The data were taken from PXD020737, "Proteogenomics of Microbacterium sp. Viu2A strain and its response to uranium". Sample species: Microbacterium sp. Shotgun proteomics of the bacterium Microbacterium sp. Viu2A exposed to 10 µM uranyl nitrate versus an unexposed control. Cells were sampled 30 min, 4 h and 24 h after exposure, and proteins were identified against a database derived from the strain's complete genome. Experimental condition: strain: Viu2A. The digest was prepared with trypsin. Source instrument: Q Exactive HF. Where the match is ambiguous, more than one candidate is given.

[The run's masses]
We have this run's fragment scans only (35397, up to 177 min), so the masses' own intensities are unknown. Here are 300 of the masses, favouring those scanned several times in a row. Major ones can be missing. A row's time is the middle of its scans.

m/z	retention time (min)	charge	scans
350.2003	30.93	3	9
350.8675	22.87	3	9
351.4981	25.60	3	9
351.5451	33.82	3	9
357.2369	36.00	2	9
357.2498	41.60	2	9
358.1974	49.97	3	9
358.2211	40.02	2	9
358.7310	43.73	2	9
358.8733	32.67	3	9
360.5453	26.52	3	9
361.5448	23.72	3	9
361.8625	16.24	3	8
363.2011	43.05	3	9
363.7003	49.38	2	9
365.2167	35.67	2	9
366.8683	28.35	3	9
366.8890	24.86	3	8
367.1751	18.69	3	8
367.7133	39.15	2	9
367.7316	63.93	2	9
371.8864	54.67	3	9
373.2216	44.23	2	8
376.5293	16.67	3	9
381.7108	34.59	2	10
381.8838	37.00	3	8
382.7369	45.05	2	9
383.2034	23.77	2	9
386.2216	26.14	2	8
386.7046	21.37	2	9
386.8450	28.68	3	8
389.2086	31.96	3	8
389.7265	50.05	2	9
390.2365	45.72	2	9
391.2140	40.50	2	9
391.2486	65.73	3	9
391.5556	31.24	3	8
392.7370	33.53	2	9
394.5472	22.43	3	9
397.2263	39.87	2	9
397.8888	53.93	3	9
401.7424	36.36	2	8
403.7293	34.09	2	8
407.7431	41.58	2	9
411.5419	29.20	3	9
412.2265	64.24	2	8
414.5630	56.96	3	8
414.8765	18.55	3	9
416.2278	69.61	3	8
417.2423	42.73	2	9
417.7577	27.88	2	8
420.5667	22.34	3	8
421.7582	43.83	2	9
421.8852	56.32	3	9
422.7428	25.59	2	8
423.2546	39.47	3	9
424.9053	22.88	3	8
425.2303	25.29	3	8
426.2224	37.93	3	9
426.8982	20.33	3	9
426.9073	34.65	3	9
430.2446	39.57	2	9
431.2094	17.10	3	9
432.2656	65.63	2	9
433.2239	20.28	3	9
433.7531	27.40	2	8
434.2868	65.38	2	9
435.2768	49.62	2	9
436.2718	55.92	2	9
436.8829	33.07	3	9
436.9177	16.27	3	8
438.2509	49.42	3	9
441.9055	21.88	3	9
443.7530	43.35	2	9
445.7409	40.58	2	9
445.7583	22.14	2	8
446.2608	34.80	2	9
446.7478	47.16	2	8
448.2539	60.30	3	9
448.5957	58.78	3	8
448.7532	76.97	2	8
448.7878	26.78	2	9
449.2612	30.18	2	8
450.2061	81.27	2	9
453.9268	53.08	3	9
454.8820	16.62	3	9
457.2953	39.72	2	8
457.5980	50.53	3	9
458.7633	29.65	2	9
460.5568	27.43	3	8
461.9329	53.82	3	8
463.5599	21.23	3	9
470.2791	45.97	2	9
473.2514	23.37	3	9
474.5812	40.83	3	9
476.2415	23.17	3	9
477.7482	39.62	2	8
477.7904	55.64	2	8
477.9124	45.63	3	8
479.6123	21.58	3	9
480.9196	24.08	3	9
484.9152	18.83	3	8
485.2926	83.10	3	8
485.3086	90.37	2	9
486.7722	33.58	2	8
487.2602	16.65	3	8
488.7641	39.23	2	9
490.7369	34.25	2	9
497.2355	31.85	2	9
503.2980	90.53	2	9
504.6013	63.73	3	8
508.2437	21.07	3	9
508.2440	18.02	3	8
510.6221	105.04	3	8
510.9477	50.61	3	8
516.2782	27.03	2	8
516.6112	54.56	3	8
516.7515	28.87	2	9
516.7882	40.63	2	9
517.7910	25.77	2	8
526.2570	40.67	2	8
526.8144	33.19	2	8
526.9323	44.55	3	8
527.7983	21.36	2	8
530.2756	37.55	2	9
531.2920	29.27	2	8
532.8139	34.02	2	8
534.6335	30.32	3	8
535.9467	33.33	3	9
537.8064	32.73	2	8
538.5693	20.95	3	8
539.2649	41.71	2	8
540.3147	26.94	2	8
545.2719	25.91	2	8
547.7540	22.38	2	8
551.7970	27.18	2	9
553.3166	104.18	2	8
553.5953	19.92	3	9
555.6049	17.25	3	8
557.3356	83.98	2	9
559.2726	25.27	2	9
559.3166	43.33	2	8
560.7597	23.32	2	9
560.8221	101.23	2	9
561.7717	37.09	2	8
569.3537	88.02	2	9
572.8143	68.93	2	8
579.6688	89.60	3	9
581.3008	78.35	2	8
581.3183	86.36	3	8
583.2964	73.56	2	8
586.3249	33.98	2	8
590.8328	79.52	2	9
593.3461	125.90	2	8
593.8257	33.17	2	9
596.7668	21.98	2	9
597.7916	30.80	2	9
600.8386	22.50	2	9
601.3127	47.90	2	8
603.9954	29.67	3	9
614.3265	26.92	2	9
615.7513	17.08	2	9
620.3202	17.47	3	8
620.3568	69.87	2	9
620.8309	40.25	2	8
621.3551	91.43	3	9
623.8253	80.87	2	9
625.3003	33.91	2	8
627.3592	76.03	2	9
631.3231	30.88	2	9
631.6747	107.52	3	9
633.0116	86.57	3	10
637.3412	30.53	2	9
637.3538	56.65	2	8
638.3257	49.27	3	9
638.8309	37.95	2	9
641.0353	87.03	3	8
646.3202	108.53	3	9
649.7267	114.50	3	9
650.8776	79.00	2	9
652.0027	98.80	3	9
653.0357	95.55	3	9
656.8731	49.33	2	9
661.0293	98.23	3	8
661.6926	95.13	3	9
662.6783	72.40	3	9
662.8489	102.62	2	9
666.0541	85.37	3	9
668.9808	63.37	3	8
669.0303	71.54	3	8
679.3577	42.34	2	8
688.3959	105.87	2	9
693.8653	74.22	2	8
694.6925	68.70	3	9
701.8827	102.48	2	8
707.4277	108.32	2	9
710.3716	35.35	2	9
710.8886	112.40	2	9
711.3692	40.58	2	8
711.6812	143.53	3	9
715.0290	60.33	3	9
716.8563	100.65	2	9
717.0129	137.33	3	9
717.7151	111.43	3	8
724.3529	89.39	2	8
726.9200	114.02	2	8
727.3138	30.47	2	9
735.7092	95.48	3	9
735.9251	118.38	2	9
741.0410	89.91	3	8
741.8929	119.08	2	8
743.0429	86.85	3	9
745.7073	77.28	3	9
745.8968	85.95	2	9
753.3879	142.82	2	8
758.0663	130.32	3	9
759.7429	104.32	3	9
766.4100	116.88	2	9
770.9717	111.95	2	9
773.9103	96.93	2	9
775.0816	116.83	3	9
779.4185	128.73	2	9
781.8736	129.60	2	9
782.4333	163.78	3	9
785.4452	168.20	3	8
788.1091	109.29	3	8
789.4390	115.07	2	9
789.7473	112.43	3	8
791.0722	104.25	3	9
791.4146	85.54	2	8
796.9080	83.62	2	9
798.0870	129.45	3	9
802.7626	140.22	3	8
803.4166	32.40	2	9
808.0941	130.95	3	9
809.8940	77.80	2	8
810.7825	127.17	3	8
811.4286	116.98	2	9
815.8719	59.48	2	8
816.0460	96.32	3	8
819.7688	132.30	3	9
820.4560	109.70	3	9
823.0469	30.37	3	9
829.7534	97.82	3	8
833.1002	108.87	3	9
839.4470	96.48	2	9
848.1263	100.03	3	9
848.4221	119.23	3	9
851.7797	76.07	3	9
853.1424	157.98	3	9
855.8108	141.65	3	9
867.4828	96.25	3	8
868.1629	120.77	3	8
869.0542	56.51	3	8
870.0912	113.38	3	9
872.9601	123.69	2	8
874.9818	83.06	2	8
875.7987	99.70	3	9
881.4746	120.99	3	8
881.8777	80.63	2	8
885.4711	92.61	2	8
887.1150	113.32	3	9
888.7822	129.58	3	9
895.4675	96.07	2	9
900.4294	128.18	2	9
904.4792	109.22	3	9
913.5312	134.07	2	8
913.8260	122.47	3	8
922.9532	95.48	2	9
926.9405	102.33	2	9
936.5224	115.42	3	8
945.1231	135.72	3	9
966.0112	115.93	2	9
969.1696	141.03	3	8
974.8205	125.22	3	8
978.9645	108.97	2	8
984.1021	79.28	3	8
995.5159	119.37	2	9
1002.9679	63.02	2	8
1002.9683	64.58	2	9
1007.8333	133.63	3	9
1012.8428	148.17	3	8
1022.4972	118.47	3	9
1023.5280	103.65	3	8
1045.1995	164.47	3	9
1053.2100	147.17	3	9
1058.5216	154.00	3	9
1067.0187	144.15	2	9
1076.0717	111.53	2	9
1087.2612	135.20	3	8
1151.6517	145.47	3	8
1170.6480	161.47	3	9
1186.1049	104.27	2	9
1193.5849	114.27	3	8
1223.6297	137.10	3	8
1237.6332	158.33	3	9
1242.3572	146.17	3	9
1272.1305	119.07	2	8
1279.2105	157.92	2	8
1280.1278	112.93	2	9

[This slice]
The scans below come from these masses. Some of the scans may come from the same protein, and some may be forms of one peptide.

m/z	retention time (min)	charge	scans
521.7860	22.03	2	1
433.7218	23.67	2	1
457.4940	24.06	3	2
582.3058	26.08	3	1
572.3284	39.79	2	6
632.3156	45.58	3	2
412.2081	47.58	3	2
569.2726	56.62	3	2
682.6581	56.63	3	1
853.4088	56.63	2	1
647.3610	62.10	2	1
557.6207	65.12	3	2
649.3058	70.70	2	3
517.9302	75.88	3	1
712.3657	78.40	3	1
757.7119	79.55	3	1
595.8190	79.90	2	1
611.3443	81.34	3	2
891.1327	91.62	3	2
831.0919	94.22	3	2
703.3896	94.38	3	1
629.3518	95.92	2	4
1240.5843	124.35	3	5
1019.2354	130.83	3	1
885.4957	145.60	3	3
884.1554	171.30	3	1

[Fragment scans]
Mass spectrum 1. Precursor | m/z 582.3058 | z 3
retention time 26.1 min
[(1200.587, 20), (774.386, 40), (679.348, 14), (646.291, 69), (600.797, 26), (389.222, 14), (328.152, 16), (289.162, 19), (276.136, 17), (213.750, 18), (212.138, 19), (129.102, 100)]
Best candidate: M(+15.99)KIGVPTEVKNNENR
Confidence: 90%
Other candidates: none
Explained peaks: 289.162 -> y2 | 646.291 -> y5 | 774.386 -> y6 | 1200.587 -> y10 | 600.797 -> y10 2+ | 276.136 -> b2 | 389.222 -> b3 | 212.138 -> b2-CH4SO | 328.152 -> internal-PTE

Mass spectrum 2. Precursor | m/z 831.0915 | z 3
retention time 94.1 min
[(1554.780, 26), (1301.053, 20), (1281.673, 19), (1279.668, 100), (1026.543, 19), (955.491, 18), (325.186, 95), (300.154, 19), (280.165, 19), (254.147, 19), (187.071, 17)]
Best candidate: EGIAEPVQIGSMPGVAQHSLDSLR
Confidence: 90%
Other candidates: none
Explained peaks: 955.491 -> y8 | 1279.668 -> y12 | 187.071 -> b2 | 300.154 -> b3 | 254.147 -> internal-PGV | 325.186 -> internal-PVQ

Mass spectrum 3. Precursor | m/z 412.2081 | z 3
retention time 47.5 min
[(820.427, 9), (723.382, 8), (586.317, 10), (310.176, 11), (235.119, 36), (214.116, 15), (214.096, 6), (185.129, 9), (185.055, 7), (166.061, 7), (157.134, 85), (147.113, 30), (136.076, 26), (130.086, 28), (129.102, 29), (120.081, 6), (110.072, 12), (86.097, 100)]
Best candidate: ALDDPHYLYK
Confidence: 99%
Other candidates: none
Explained peaks: 147.113 -> y1 | 310.176 -> y2 | 586.317 -> y4 | 723.382 -> y5 | 820.427 -> y6 | 185.129 -> b2 | 129.102 -> y1-H2O | 130.086 -> y1-NH3 | 157.134 -> a2 | 235.119 -> internal-PH | 86.097 -> immonium L/I | 110.072 -> immonium H | 136.076 -> immonium Y

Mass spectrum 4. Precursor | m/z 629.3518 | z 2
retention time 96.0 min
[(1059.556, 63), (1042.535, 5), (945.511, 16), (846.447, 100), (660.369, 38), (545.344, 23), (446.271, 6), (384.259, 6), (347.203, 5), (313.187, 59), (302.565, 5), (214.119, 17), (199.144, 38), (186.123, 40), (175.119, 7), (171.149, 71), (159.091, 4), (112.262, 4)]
Best candidate: VVNVWDVVSAR(+14.02)
Confidence: 65%
Other candidates: none
Explained peaks: 347.203 -> y3 | 446.271 -> y4 | 545.344 -> y5 | 660.369 -> y6 | 846.447 -> y7 | 945.511 -> y8 | 1059.556 -> y9 | 199.144 -> b2 | 313.187 -> b3 | 1042.535 -> y9-NH3 | 171.149 -> a2 | 186.123 -> internal-VN-CO | 214.119 -> internal-VN | 159.091 -> immonium W

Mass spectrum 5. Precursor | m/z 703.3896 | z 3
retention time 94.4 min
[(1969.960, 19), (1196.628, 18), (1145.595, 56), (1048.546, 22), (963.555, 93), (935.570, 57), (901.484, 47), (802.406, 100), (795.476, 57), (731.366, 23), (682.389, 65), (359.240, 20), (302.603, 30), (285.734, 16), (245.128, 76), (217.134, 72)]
Best candidate: LSRPLDLPAPFVAEQDLAR
Confidence: 90%
Other candidates: none
Explained peaks: 359.240 -> y3 | 731.366 -> y6 | 802.406 -> y7 | 901.484 -> y8 | 1048.546 -> y9 | 1145.595 -> y10 | 682.389 -> b6 | 795.476 -> b7 | 963.555 -> b9 | 935.570 -> a9 | 217.134 -> internal-PF-CO | 245.128 -> internal-PF

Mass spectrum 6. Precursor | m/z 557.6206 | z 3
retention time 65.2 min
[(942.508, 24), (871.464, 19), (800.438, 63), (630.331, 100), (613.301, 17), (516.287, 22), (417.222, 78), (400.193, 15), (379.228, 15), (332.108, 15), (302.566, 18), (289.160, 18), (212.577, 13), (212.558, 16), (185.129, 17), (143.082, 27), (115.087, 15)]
Best candidate: AASEDAALAAGLNVQGGR
Confidence: 90%
Other candidates: none
Explained peaks: 289.160 -> y3 | 417.222 -> y4 | 516.287 -> y5 | 630.331 -> y6 | 800.438 -> y8 | 871.464 -> y9 | 942.508 -> y10 | 143.082 -> b2 | 400.193 -> y4-NH3 | 613.301 -> y6-NH3 | 115.087 -> a2 | 185.129 -> internal-AL | 332.108 -> internal-SED

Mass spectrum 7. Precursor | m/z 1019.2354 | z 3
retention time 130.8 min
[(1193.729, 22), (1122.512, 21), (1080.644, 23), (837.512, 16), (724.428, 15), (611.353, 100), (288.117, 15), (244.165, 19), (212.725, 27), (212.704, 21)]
Best candidate: ASSRYDIAEELKTADLVIGSVLIPGAAAPK
Confidence: 60%
Other candidates: none
Explained peaks: 244.165 -> y2 | 611.353 -> y7 | 724.428 -> y8 | 837.512 -> y9 | 1080.644 -> y12 | 1193.729 -> y13 | 1122.512 -> b10 | 288.117 -> internal-TAD

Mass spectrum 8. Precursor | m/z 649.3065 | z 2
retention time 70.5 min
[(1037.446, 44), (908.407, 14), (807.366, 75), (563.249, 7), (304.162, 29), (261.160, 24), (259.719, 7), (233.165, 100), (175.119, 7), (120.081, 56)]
Best candidate: FIETPFSGDER
Confidence: 99%
Other candidates: none
Explained peaks: 175.119 -> y1 | 304.162 -> y2 | 563.249 -> y5 | 807.366 -> y7 | 908.407 -> y8 | 1037.446 -> y9 | 261.160 -> b2 | 233.165 -> a2 | 120.081 -> immonium F

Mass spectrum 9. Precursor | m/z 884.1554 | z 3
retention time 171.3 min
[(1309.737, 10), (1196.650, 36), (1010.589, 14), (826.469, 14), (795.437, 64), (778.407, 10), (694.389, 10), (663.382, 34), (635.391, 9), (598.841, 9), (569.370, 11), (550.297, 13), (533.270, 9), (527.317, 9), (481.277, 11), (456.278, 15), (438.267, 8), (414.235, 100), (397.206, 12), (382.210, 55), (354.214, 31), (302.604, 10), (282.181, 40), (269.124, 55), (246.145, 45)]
Best candidate: VALTALQELAADLYAGGVVPGNLPALN
Confidence: 90%
Other candidates: none
Explained peaks: 246.145 -> y2 | 414.235 -> y4 | 527.317 -> y5 | 795.437 -> y8 | 456.278 -> b5 | 569.370 -> b6 | 826.469 -> b8 | 1010.589 -> b10 | 1196.650 -> b12 | 1309.737 -> b13 | 397.206 -> y4-NH3 | 778.407 -> y8-NH3 | 438.267 -> b5-H2O | 269.124 -> internal-PGN | 282.181 -> internal-LPA | 382.210 -> internal-PGNL | 550.297 -> internal-PGNLPA

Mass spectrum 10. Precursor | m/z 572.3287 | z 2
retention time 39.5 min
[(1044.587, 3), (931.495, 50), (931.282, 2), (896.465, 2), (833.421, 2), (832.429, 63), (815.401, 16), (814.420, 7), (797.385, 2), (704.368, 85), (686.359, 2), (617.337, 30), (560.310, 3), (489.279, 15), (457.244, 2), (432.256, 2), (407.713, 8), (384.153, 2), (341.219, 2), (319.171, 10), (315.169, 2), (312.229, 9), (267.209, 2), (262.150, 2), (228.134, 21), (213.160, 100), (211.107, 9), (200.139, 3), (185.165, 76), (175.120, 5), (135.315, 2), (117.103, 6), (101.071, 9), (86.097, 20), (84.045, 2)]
Best candidate: VLVQSGAGLGSR
Confidence: 99%
Other candidates: none
Explained peaks: 175.120 -> y1 | 262.150 -> y2 | 319.171 -> y3 | 432.256 -> y4 | 489.279 -> y5 | 560.310 -> y6 | 617.337 -> y7 | 704.368 -> y8 | 832.429 -> y9 | 931.495 -> y10 | 1044.587 -> y11 | 213.160 -> b2 | 312.229 -> b3 | 686.359 -> y8-H2O | 814.420 -> y9-H2O | 815.401 -> y9-NH3 | 407.713 -> y9-H2O 2+ | 457.244 -> y10-H2O 2+ | 185.165 -> a2 | 200.139 -> internal-VQ-CO | 228.134 -> internal-VQ | 315.169 -> internal-VQS | 341.219 -> internal-LVQ | 84.045 -> immonium Q-NH3 | 86.097 -> immonium L/I | 101.071 -> immonium Q

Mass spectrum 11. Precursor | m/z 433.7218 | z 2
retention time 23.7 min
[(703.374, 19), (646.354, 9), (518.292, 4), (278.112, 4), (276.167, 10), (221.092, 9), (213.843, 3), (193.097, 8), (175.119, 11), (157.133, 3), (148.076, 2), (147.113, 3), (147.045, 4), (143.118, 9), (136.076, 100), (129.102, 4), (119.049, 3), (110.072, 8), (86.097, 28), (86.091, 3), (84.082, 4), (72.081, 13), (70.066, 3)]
Best candidate: YGGALETR
Confidence: 99%
Other candidates: none
Explained peaks: 175.119 -> y1 | 276.167 -> y2 | 518.292 -> y4 | 646.354 -> y6 | 703.374 -> y7 | 221.092 -> b2 | 278.112 -> b3 | 193.097 -> a2 | 86.097 -> immonium L/I | 136.076 -> immonium Y

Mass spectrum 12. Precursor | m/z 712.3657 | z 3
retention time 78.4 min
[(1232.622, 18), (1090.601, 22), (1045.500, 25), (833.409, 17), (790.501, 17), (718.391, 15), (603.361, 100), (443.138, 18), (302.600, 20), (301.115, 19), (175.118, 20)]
Best candidate: ANDPGVRPVIAPDDDPAFLR
Confidence: 90%
Other candidates: none
Explained peaks: 175.118 -> y1 | 603.361 -> y5 | 718.391 -> y6 | 833.409 -> y7 | 1045.500 -> y9 | 301.115 -> b3 | 1090.601 -> b11 | 443.138 -> internal-PDDD

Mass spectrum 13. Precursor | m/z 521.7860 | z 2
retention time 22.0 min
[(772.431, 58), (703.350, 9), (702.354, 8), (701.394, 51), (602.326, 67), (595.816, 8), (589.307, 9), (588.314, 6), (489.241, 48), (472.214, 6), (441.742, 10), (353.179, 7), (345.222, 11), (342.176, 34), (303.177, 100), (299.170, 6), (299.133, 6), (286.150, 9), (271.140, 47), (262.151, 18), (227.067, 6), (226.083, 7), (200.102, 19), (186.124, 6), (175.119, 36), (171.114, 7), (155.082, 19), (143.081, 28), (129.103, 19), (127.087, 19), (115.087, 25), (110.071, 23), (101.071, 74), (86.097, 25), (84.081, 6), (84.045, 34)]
Best candidate: AAQAVIADQR
Confidence: 99%
Other candidates: none
Explained peaks: 175.119 -> y1 | 303.177 -> y2 | 489.241 -> y4 | 602.326 -> y5 | 701.394 -> y6 | 772.431 -> y7 | 143.081 -> b2 | 271.140 -> b3 | 342.176 -> b4 | 286.150 -> y2-NH3 | 472.214 -> y4-NH3 | 441.742 -> y8-H2O 2+ | 115.087 -> a2 | 171.114 -> internal-AV | 200.102 -> internal-AQ | 299.170 -> internal-QAV | 84.045 -> immonium Q-NH3 | 86.097 -> immonium L/I | 101.071 -> immonium Q

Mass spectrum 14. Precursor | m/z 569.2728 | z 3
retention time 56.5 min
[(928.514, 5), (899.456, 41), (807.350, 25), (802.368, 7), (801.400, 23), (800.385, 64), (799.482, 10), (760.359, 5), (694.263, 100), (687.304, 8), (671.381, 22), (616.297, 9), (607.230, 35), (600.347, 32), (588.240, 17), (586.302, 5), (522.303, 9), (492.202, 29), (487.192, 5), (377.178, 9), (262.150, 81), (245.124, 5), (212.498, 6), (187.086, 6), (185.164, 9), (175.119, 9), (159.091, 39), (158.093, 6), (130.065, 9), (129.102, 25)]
Best candidate: LVTHAYDVLSDDDSR
Confidence: 99%
Other candidates: none
Explained peaks: 175.119 -> y1 | 262.150 -> y2 | 377.178 -> y3 | 492.202 -> y4 | 607.230 -> y5 | 694.263 -> y6 | 807.350 -> y7 | 522.303 -> b5 | 800.385 -> b7 | 899.456 -> b8 | 158.093 -> y1-NH3 | 245.124 -> y2-NH3 | 185.164 -> a2 | 487.192 -> internal-HAYD

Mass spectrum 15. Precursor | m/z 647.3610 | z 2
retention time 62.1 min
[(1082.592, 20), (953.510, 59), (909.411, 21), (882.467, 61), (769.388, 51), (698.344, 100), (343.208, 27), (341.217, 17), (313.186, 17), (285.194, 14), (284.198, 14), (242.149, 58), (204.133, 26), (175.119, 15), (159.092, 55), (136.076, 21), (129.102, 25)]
Best candidate: AGIVALAPEEPAR
Confidence: 99%
Other candidates: none
Explained peaks: 175.119 -> y1 | 343.208 -> y3 | 698.344 -> y6 | 769.388 -> y7 | 882.467 -> y8 | 953.510 -> y9 | 242.149 -> b3 | 341.217 -> b4 | 284.198 -> internal-IVA

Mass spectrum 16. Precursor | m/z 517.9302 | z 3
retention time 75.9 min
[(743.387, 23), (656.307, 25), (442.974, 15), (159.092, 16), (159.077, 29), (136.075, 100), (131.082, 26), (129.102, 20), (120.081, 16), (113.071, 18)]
Best candidate: GTPDLLDAISEHQR
Confidence: 60%
Other candidates: none
Explained peaks: 656.307 -> y5 | 159.077 -> b2 | 131.082 -> a2

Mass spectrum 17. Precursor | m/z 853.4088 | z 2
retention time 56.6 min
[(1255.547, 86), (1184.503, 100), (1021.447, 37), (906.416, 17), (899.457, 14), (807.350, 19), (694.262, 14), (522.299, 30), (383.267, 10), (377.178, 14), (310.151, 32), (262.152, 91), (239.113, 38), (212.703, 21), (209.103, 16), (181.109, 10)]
Same neutral mass as scan 14, in a different charge state and at about the same time. The peaks in common include that scan's b5, b8, y2, y3, y6 and y7.
Best candidate: LVTHAYDVLSDDDSR
Confidence: 99%
Other candidates: none
Explained peaks: 262.152 -> y2 | 377.178 -> y3 | 694.262 -> y6 | 807.350 -> y7 | 906.416 -> y8 | 1021.447 -> y9 | 1184.503 -> y10 | 1255.547 -> y11 | 522.299 -> b5 | 899.457 -> b8 | 181.109 -> internal-HA-CO | 209.103 -> internal-HA | 239.113 -> internal-TH | 310.151 -> internal-THA

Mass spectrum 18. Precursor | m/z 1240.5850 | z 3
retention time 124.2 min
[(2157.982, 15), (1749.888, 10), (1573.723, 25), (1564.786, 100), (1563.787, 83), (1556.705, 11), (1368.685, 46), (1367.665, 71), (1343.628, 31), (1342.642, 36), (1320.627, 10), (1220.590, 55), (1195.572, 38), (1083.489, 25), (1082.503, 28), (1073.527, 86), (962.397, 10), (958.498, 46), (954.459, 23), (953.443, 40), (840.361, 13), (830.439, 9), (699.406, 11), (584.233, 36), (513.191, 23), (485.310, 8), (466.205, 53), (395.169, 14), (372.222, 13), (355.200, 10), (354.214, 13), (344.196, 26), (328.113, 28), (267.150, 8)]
Best candidate: unassigned

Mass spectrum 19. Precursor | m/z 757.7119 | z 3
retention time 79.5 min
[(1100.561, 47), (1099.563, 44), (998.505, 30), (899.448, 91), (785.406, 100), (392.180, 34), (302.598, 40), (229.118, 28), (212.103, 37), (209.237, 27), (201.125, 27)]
Best candidate: AGGPNGDLYVEVTVNPHAAFSR
Confidence: 60%
Other candidates: none
Explained peaks: 785.406 -> y7 | 899.448 -> y8 | 1099.563 -> y10 | 201.125 -> internal-VT | 212.103 -> internal-PN | 229.118 -> internal-DL | 392.180 -> internal-DLY | 1100.561 -> y10 M+1

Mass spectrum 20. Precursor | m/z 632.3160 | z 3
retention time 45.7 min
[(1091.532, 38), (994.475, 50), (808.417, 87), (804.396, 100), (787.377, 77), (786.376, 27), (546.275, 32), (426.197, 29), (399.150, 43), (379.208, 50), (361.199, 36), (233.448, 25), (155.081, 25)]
Best candidate: QLHPDVNPGEDAAEKFK
Confidence: 90%
Other candidates: none
Explained peaks: 808.417 -> y7 | 994.475 -> y9 | 1091.532 -> y10 | 546.275 -> y10 2+ | 379.208 -> b3 | 804.396 -> b7 | 361.199 -> b3-H2O | 787.377 -> b7-NH3 | 155.081 -> internal-PG | 399.150 -> internal-PGED | 426.197 -> internal-PDVN

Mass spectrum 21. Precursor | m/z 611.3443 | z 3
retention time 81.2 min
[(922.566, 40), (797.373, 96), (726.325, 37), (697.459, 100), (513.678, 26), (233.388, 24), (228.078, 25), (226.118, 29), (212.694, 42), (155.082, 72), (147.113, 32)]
Best candidate: KVSVIGLPGALAASEYEK
Confidence: 90%
Other candidates: none
Explained peaks: 147.113 -> y1 | 726.325 -> y6 | 797.373 -> y7 | 697.459 -> b7 | 922.566 -> b10 | 155.082 -> internal-PG | 226.118 -> internal-PGA

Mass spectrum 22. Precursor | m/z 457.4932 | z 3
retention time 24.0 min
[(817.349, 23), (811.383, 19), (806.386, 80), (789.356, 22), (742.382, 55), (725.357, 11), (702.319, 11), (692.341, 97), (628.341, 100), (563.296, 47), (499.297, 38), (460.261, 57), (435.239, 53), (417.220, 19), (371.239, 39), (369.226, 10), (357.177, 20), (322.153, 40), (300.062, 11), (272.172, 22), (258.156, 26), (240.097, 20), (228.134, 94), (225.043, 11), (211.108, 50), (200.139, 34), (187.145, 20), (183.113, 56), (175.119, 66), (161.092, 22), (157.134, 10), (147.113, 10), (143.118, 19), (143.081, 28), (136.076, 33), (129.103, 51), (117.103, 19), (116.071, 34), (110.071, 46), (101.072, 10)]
Best candidate: no reliable match

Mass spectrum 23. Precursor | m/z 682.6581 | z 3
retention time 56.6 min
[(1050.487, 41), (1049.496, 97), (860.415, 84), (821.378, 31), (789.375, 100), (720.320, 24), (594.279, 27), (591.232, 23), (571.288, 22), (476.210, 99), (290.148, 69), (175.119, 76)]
Best candidate: REGVEYSVEHAVVDGEDR
Confidence: 99%
Other candidates: none
Explained peaks: 175.119 -> y1 | 290.148 -> y2 | 476.210 -> y4 | 591.232 -> y5 | 789.375 -> y7 | 860.415 -> y8 | 571.288 -> b5 | 821.378 -> b7 | 1049.496 -> b9

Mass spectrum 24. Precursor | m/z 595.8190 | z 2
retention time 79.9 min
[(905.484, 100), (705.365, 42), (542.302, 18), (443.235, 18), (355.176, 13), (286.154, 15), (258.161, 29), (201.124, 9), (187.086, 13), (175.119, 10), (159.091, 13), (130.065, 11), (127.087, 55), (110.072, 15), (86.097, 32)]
Best candidate: VWSLYVPNGR
Confidence: 99%
Other candidates: none
Explained peaks: 175.119 -> y1 | 443.235 -> y4 | 542.302 -> y5 | 705.365 -> y6 | 905.484 -> y8 | 286.154 -> b2 | 355.176 -> b3-H2O | 258.161 -> a2 | 201.124 -> internal-SL | 86.097 -> immonium L/I | 159.091 -> immonium W

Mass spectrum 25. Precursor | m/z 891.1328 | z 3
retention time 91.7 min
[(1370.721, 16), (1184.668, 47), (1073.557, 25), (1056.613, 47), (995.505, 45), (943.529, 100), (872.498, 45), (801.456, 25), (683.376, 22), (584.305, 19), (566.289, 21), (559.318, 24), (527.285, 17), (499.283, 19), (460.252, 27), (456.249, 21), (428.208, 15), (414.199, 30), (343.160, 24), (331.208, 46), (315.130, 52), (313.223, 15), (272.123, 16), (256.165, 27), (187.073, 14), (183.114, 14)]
Best candidate: AGVDALGVVFGGSGNGEQIAANKVEGVR
Confidence: 99%
Other candidates: none
Explained peaks: 331.208 -> y3 | 460.252 -> y4 | 559.318 -> y5 | 801.456 -> y7 | 872.498 -> y8 | 943.529 -> y9 | 1056.613 -> y10 | 1184.668 -> y11 | 1370.721 -> y13 | 343.160 -> b4 | 414.199 -> b5 | 527.285 -> b6 | 584.305 -> b7 | 683.376 -> b8 | 566.289 -> b7-H2O | 499.283 -> a6 | 187.073 -> internal-DA | 256.165 -> internal-GVV | 272.123 -> internal-GVD | 315.130 -> internal-GEQ

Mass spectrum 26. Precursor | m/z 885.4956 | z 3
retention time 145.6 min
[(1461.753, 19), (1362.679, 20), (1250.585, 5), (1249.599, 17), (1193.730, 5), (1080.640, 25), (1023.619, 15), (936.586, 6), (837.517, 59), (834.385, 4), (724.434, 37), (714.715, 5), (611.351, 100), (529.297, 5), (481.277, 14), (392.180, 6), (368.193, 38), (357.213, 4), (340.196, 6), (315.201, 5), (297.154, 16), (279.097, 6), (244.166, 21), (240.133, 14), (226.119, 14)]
Best candidate: YDIAEELKTADLVIGSVLIPGAAAPK
Confidence: 99%
Other candidates: none
Explained peaks: 244.166 -> y2 | 315.201 -> y3 | 611.351 -> y7 | 724.434 -> y8 | 837.517 -> y9 | 936.586 -> y10 | 1023.619 -> y11 | 1080.640 -> y12 | 1193.730 -> y13 | 279.097 -> b2 | 392.180 -> b3 | 834.385 -> b7 | 1249.599 -> b11 | 1362.679 -> b12 | 1461.753 -> b13 | 226.119 -> internal-PGA | 240.133 -> internal-AAP | 297.154 -> internal-PGAA | 357.213 -> internal-VIGS | 368.193 -> internal-PGAAA

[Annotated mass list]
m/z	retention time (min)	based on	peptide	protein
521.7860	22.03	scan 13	AAQAVIADQR	Ribose-5-phosphate isomerase (A0ACD4B1J0)
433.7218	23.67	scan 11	YGGALETR	ald
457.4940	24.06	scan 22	no label	-
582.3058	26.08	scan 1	M(+15.99)KIGVPTEVKNNENR	ald
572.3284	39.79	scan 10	VLVQSGAGLGSR	ald
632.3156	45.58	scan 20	QLHPDVNPGEDAAEKFK	dnaJ
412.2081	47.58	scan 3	ALDDPHYLYK	Exodeoxyribonuclease III (A0AAJ5VAL3)
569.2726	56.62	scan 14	LVTHAYDVLSDDDSR	dnaJ
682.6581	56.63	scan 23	REGVEYSVEHAVVDGEDR	S9 family peptidase (A0AAD3X4F0)
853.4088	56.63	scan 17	LVTHAYDVLSDDDSR	dnaJ
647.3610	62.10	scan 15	AGIVALAPEEPAR	Aminotransferase class V-fold PLP-dependent enzyme (A0AAJ5V9N8)
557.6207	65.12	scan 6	AASEDAALAAGLNVQGGR	ald
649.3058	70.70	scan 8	FIETPFSGDER	Ribose-5-phosphate isomerase (A0ACD4B1J0)
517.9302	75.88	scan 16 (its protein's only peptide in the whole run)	GTPDLLDAISEHQR (uncertain)	Aminotransferase (A0A4Y4B7R7), if the peptide is right (rests on one peptide)
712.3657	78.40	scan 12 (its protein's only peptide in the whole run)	ANDPGVRPVIAPDDDPAFLR	PLD nuclease N-terminal domain-containing protein (A0AAJ5SM48) (rests on one peptide)
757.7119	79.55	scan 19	AGGPNGDLYVEVTVNPHAAFSR (uncertain)	dnaJ, if the peptide is right
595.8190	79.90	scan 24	VWSLYVPNGR	Exodeoxyribonuclease III (A0AAJ5VAL3)
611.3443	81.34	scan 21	KVSVIGLPGALAASEYEK	Isocitrate lyase/phosphoenolpyruvate mutase family protein (A0AAJ5SH37)
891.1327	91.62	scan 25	AGVDALGVVFGGSGNGEQIAANKVEGVR	Ribose-5-phosphate isomerase (A0ACD4B1J0)
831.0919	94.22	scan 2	EGIAEPVQIGSMPGVAQHSLDSLR	hemB
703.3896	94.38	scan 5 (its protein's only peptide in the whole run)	LSRPLDLPAPFVAEQDLAR	gcvPA (rests on one peptide)
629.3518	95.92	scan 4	VVNVWDVVSAR(+14.02) (uncertain)	Isocitrate lyase/phosphoenolpyruvate mutase family protein (A0AAJ5SH37), if the peptide is right
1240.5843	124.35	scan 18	no label	-
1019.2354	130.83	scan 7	ASSRYDIAEELKTADLVIGSVLIPGAAAPK (uncertain)	ald, if the peptide is right
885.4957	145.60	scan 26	YDIAEELKTADLVIGSVLIPGAAAPK	ald
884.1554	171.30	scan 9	VALTALQELAADLYAGGVVPGNLPALN	Isocitrate lyase/phosphoenolpyruvate mutase family protein (A0AAJ5SH37)

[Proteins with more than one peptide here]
- Scans 1, 6, 10, 11 and 26: 5 peptides of Alanine dehydrogenase (ald, A0AAJ5V9D9, Microbacterium maritypicum). These scans cover residues 1-15, 33-44, 211-218, 223-248 and 332-349 of its 364 residues. Scan 7 may belong here too.
- Scans 3 and 24: 2 peptides of Exodeoxyribonuclease III (PWF71_15720, A0AAJ5VAL3, Microbacterium maritypicum). These scans cover residues 111-130 of its 281 residues.
- Scans 8, 13 and 25: 3 peptides of Ribose-5-phosphate isomerase (NMQ05_09360, A0ACD4B1J0, Microbacterium maritypicum). These scans cover residues 50-87 and 128-138 of its 161 residues.
- Scans 9 and 21: 2 peptides of Isocitrate lyase/phosphoenolpyruvate mutase family protein (PWF71_09870, A0AAJ5SH37, Microbacterium maritypicum). These scans cover residues 198-215 and 230-256 of its 256 residues. Scan 4 may belong here too.
- Scans 14, 17 and 20: 2 peptides of Molecular chaperone DnaJ (dnaJ, A0ACD4BAN5, Microbacterium maritypicum). These scans cover residues 29-60 of its 371 residues. Scan 19 may belong here too.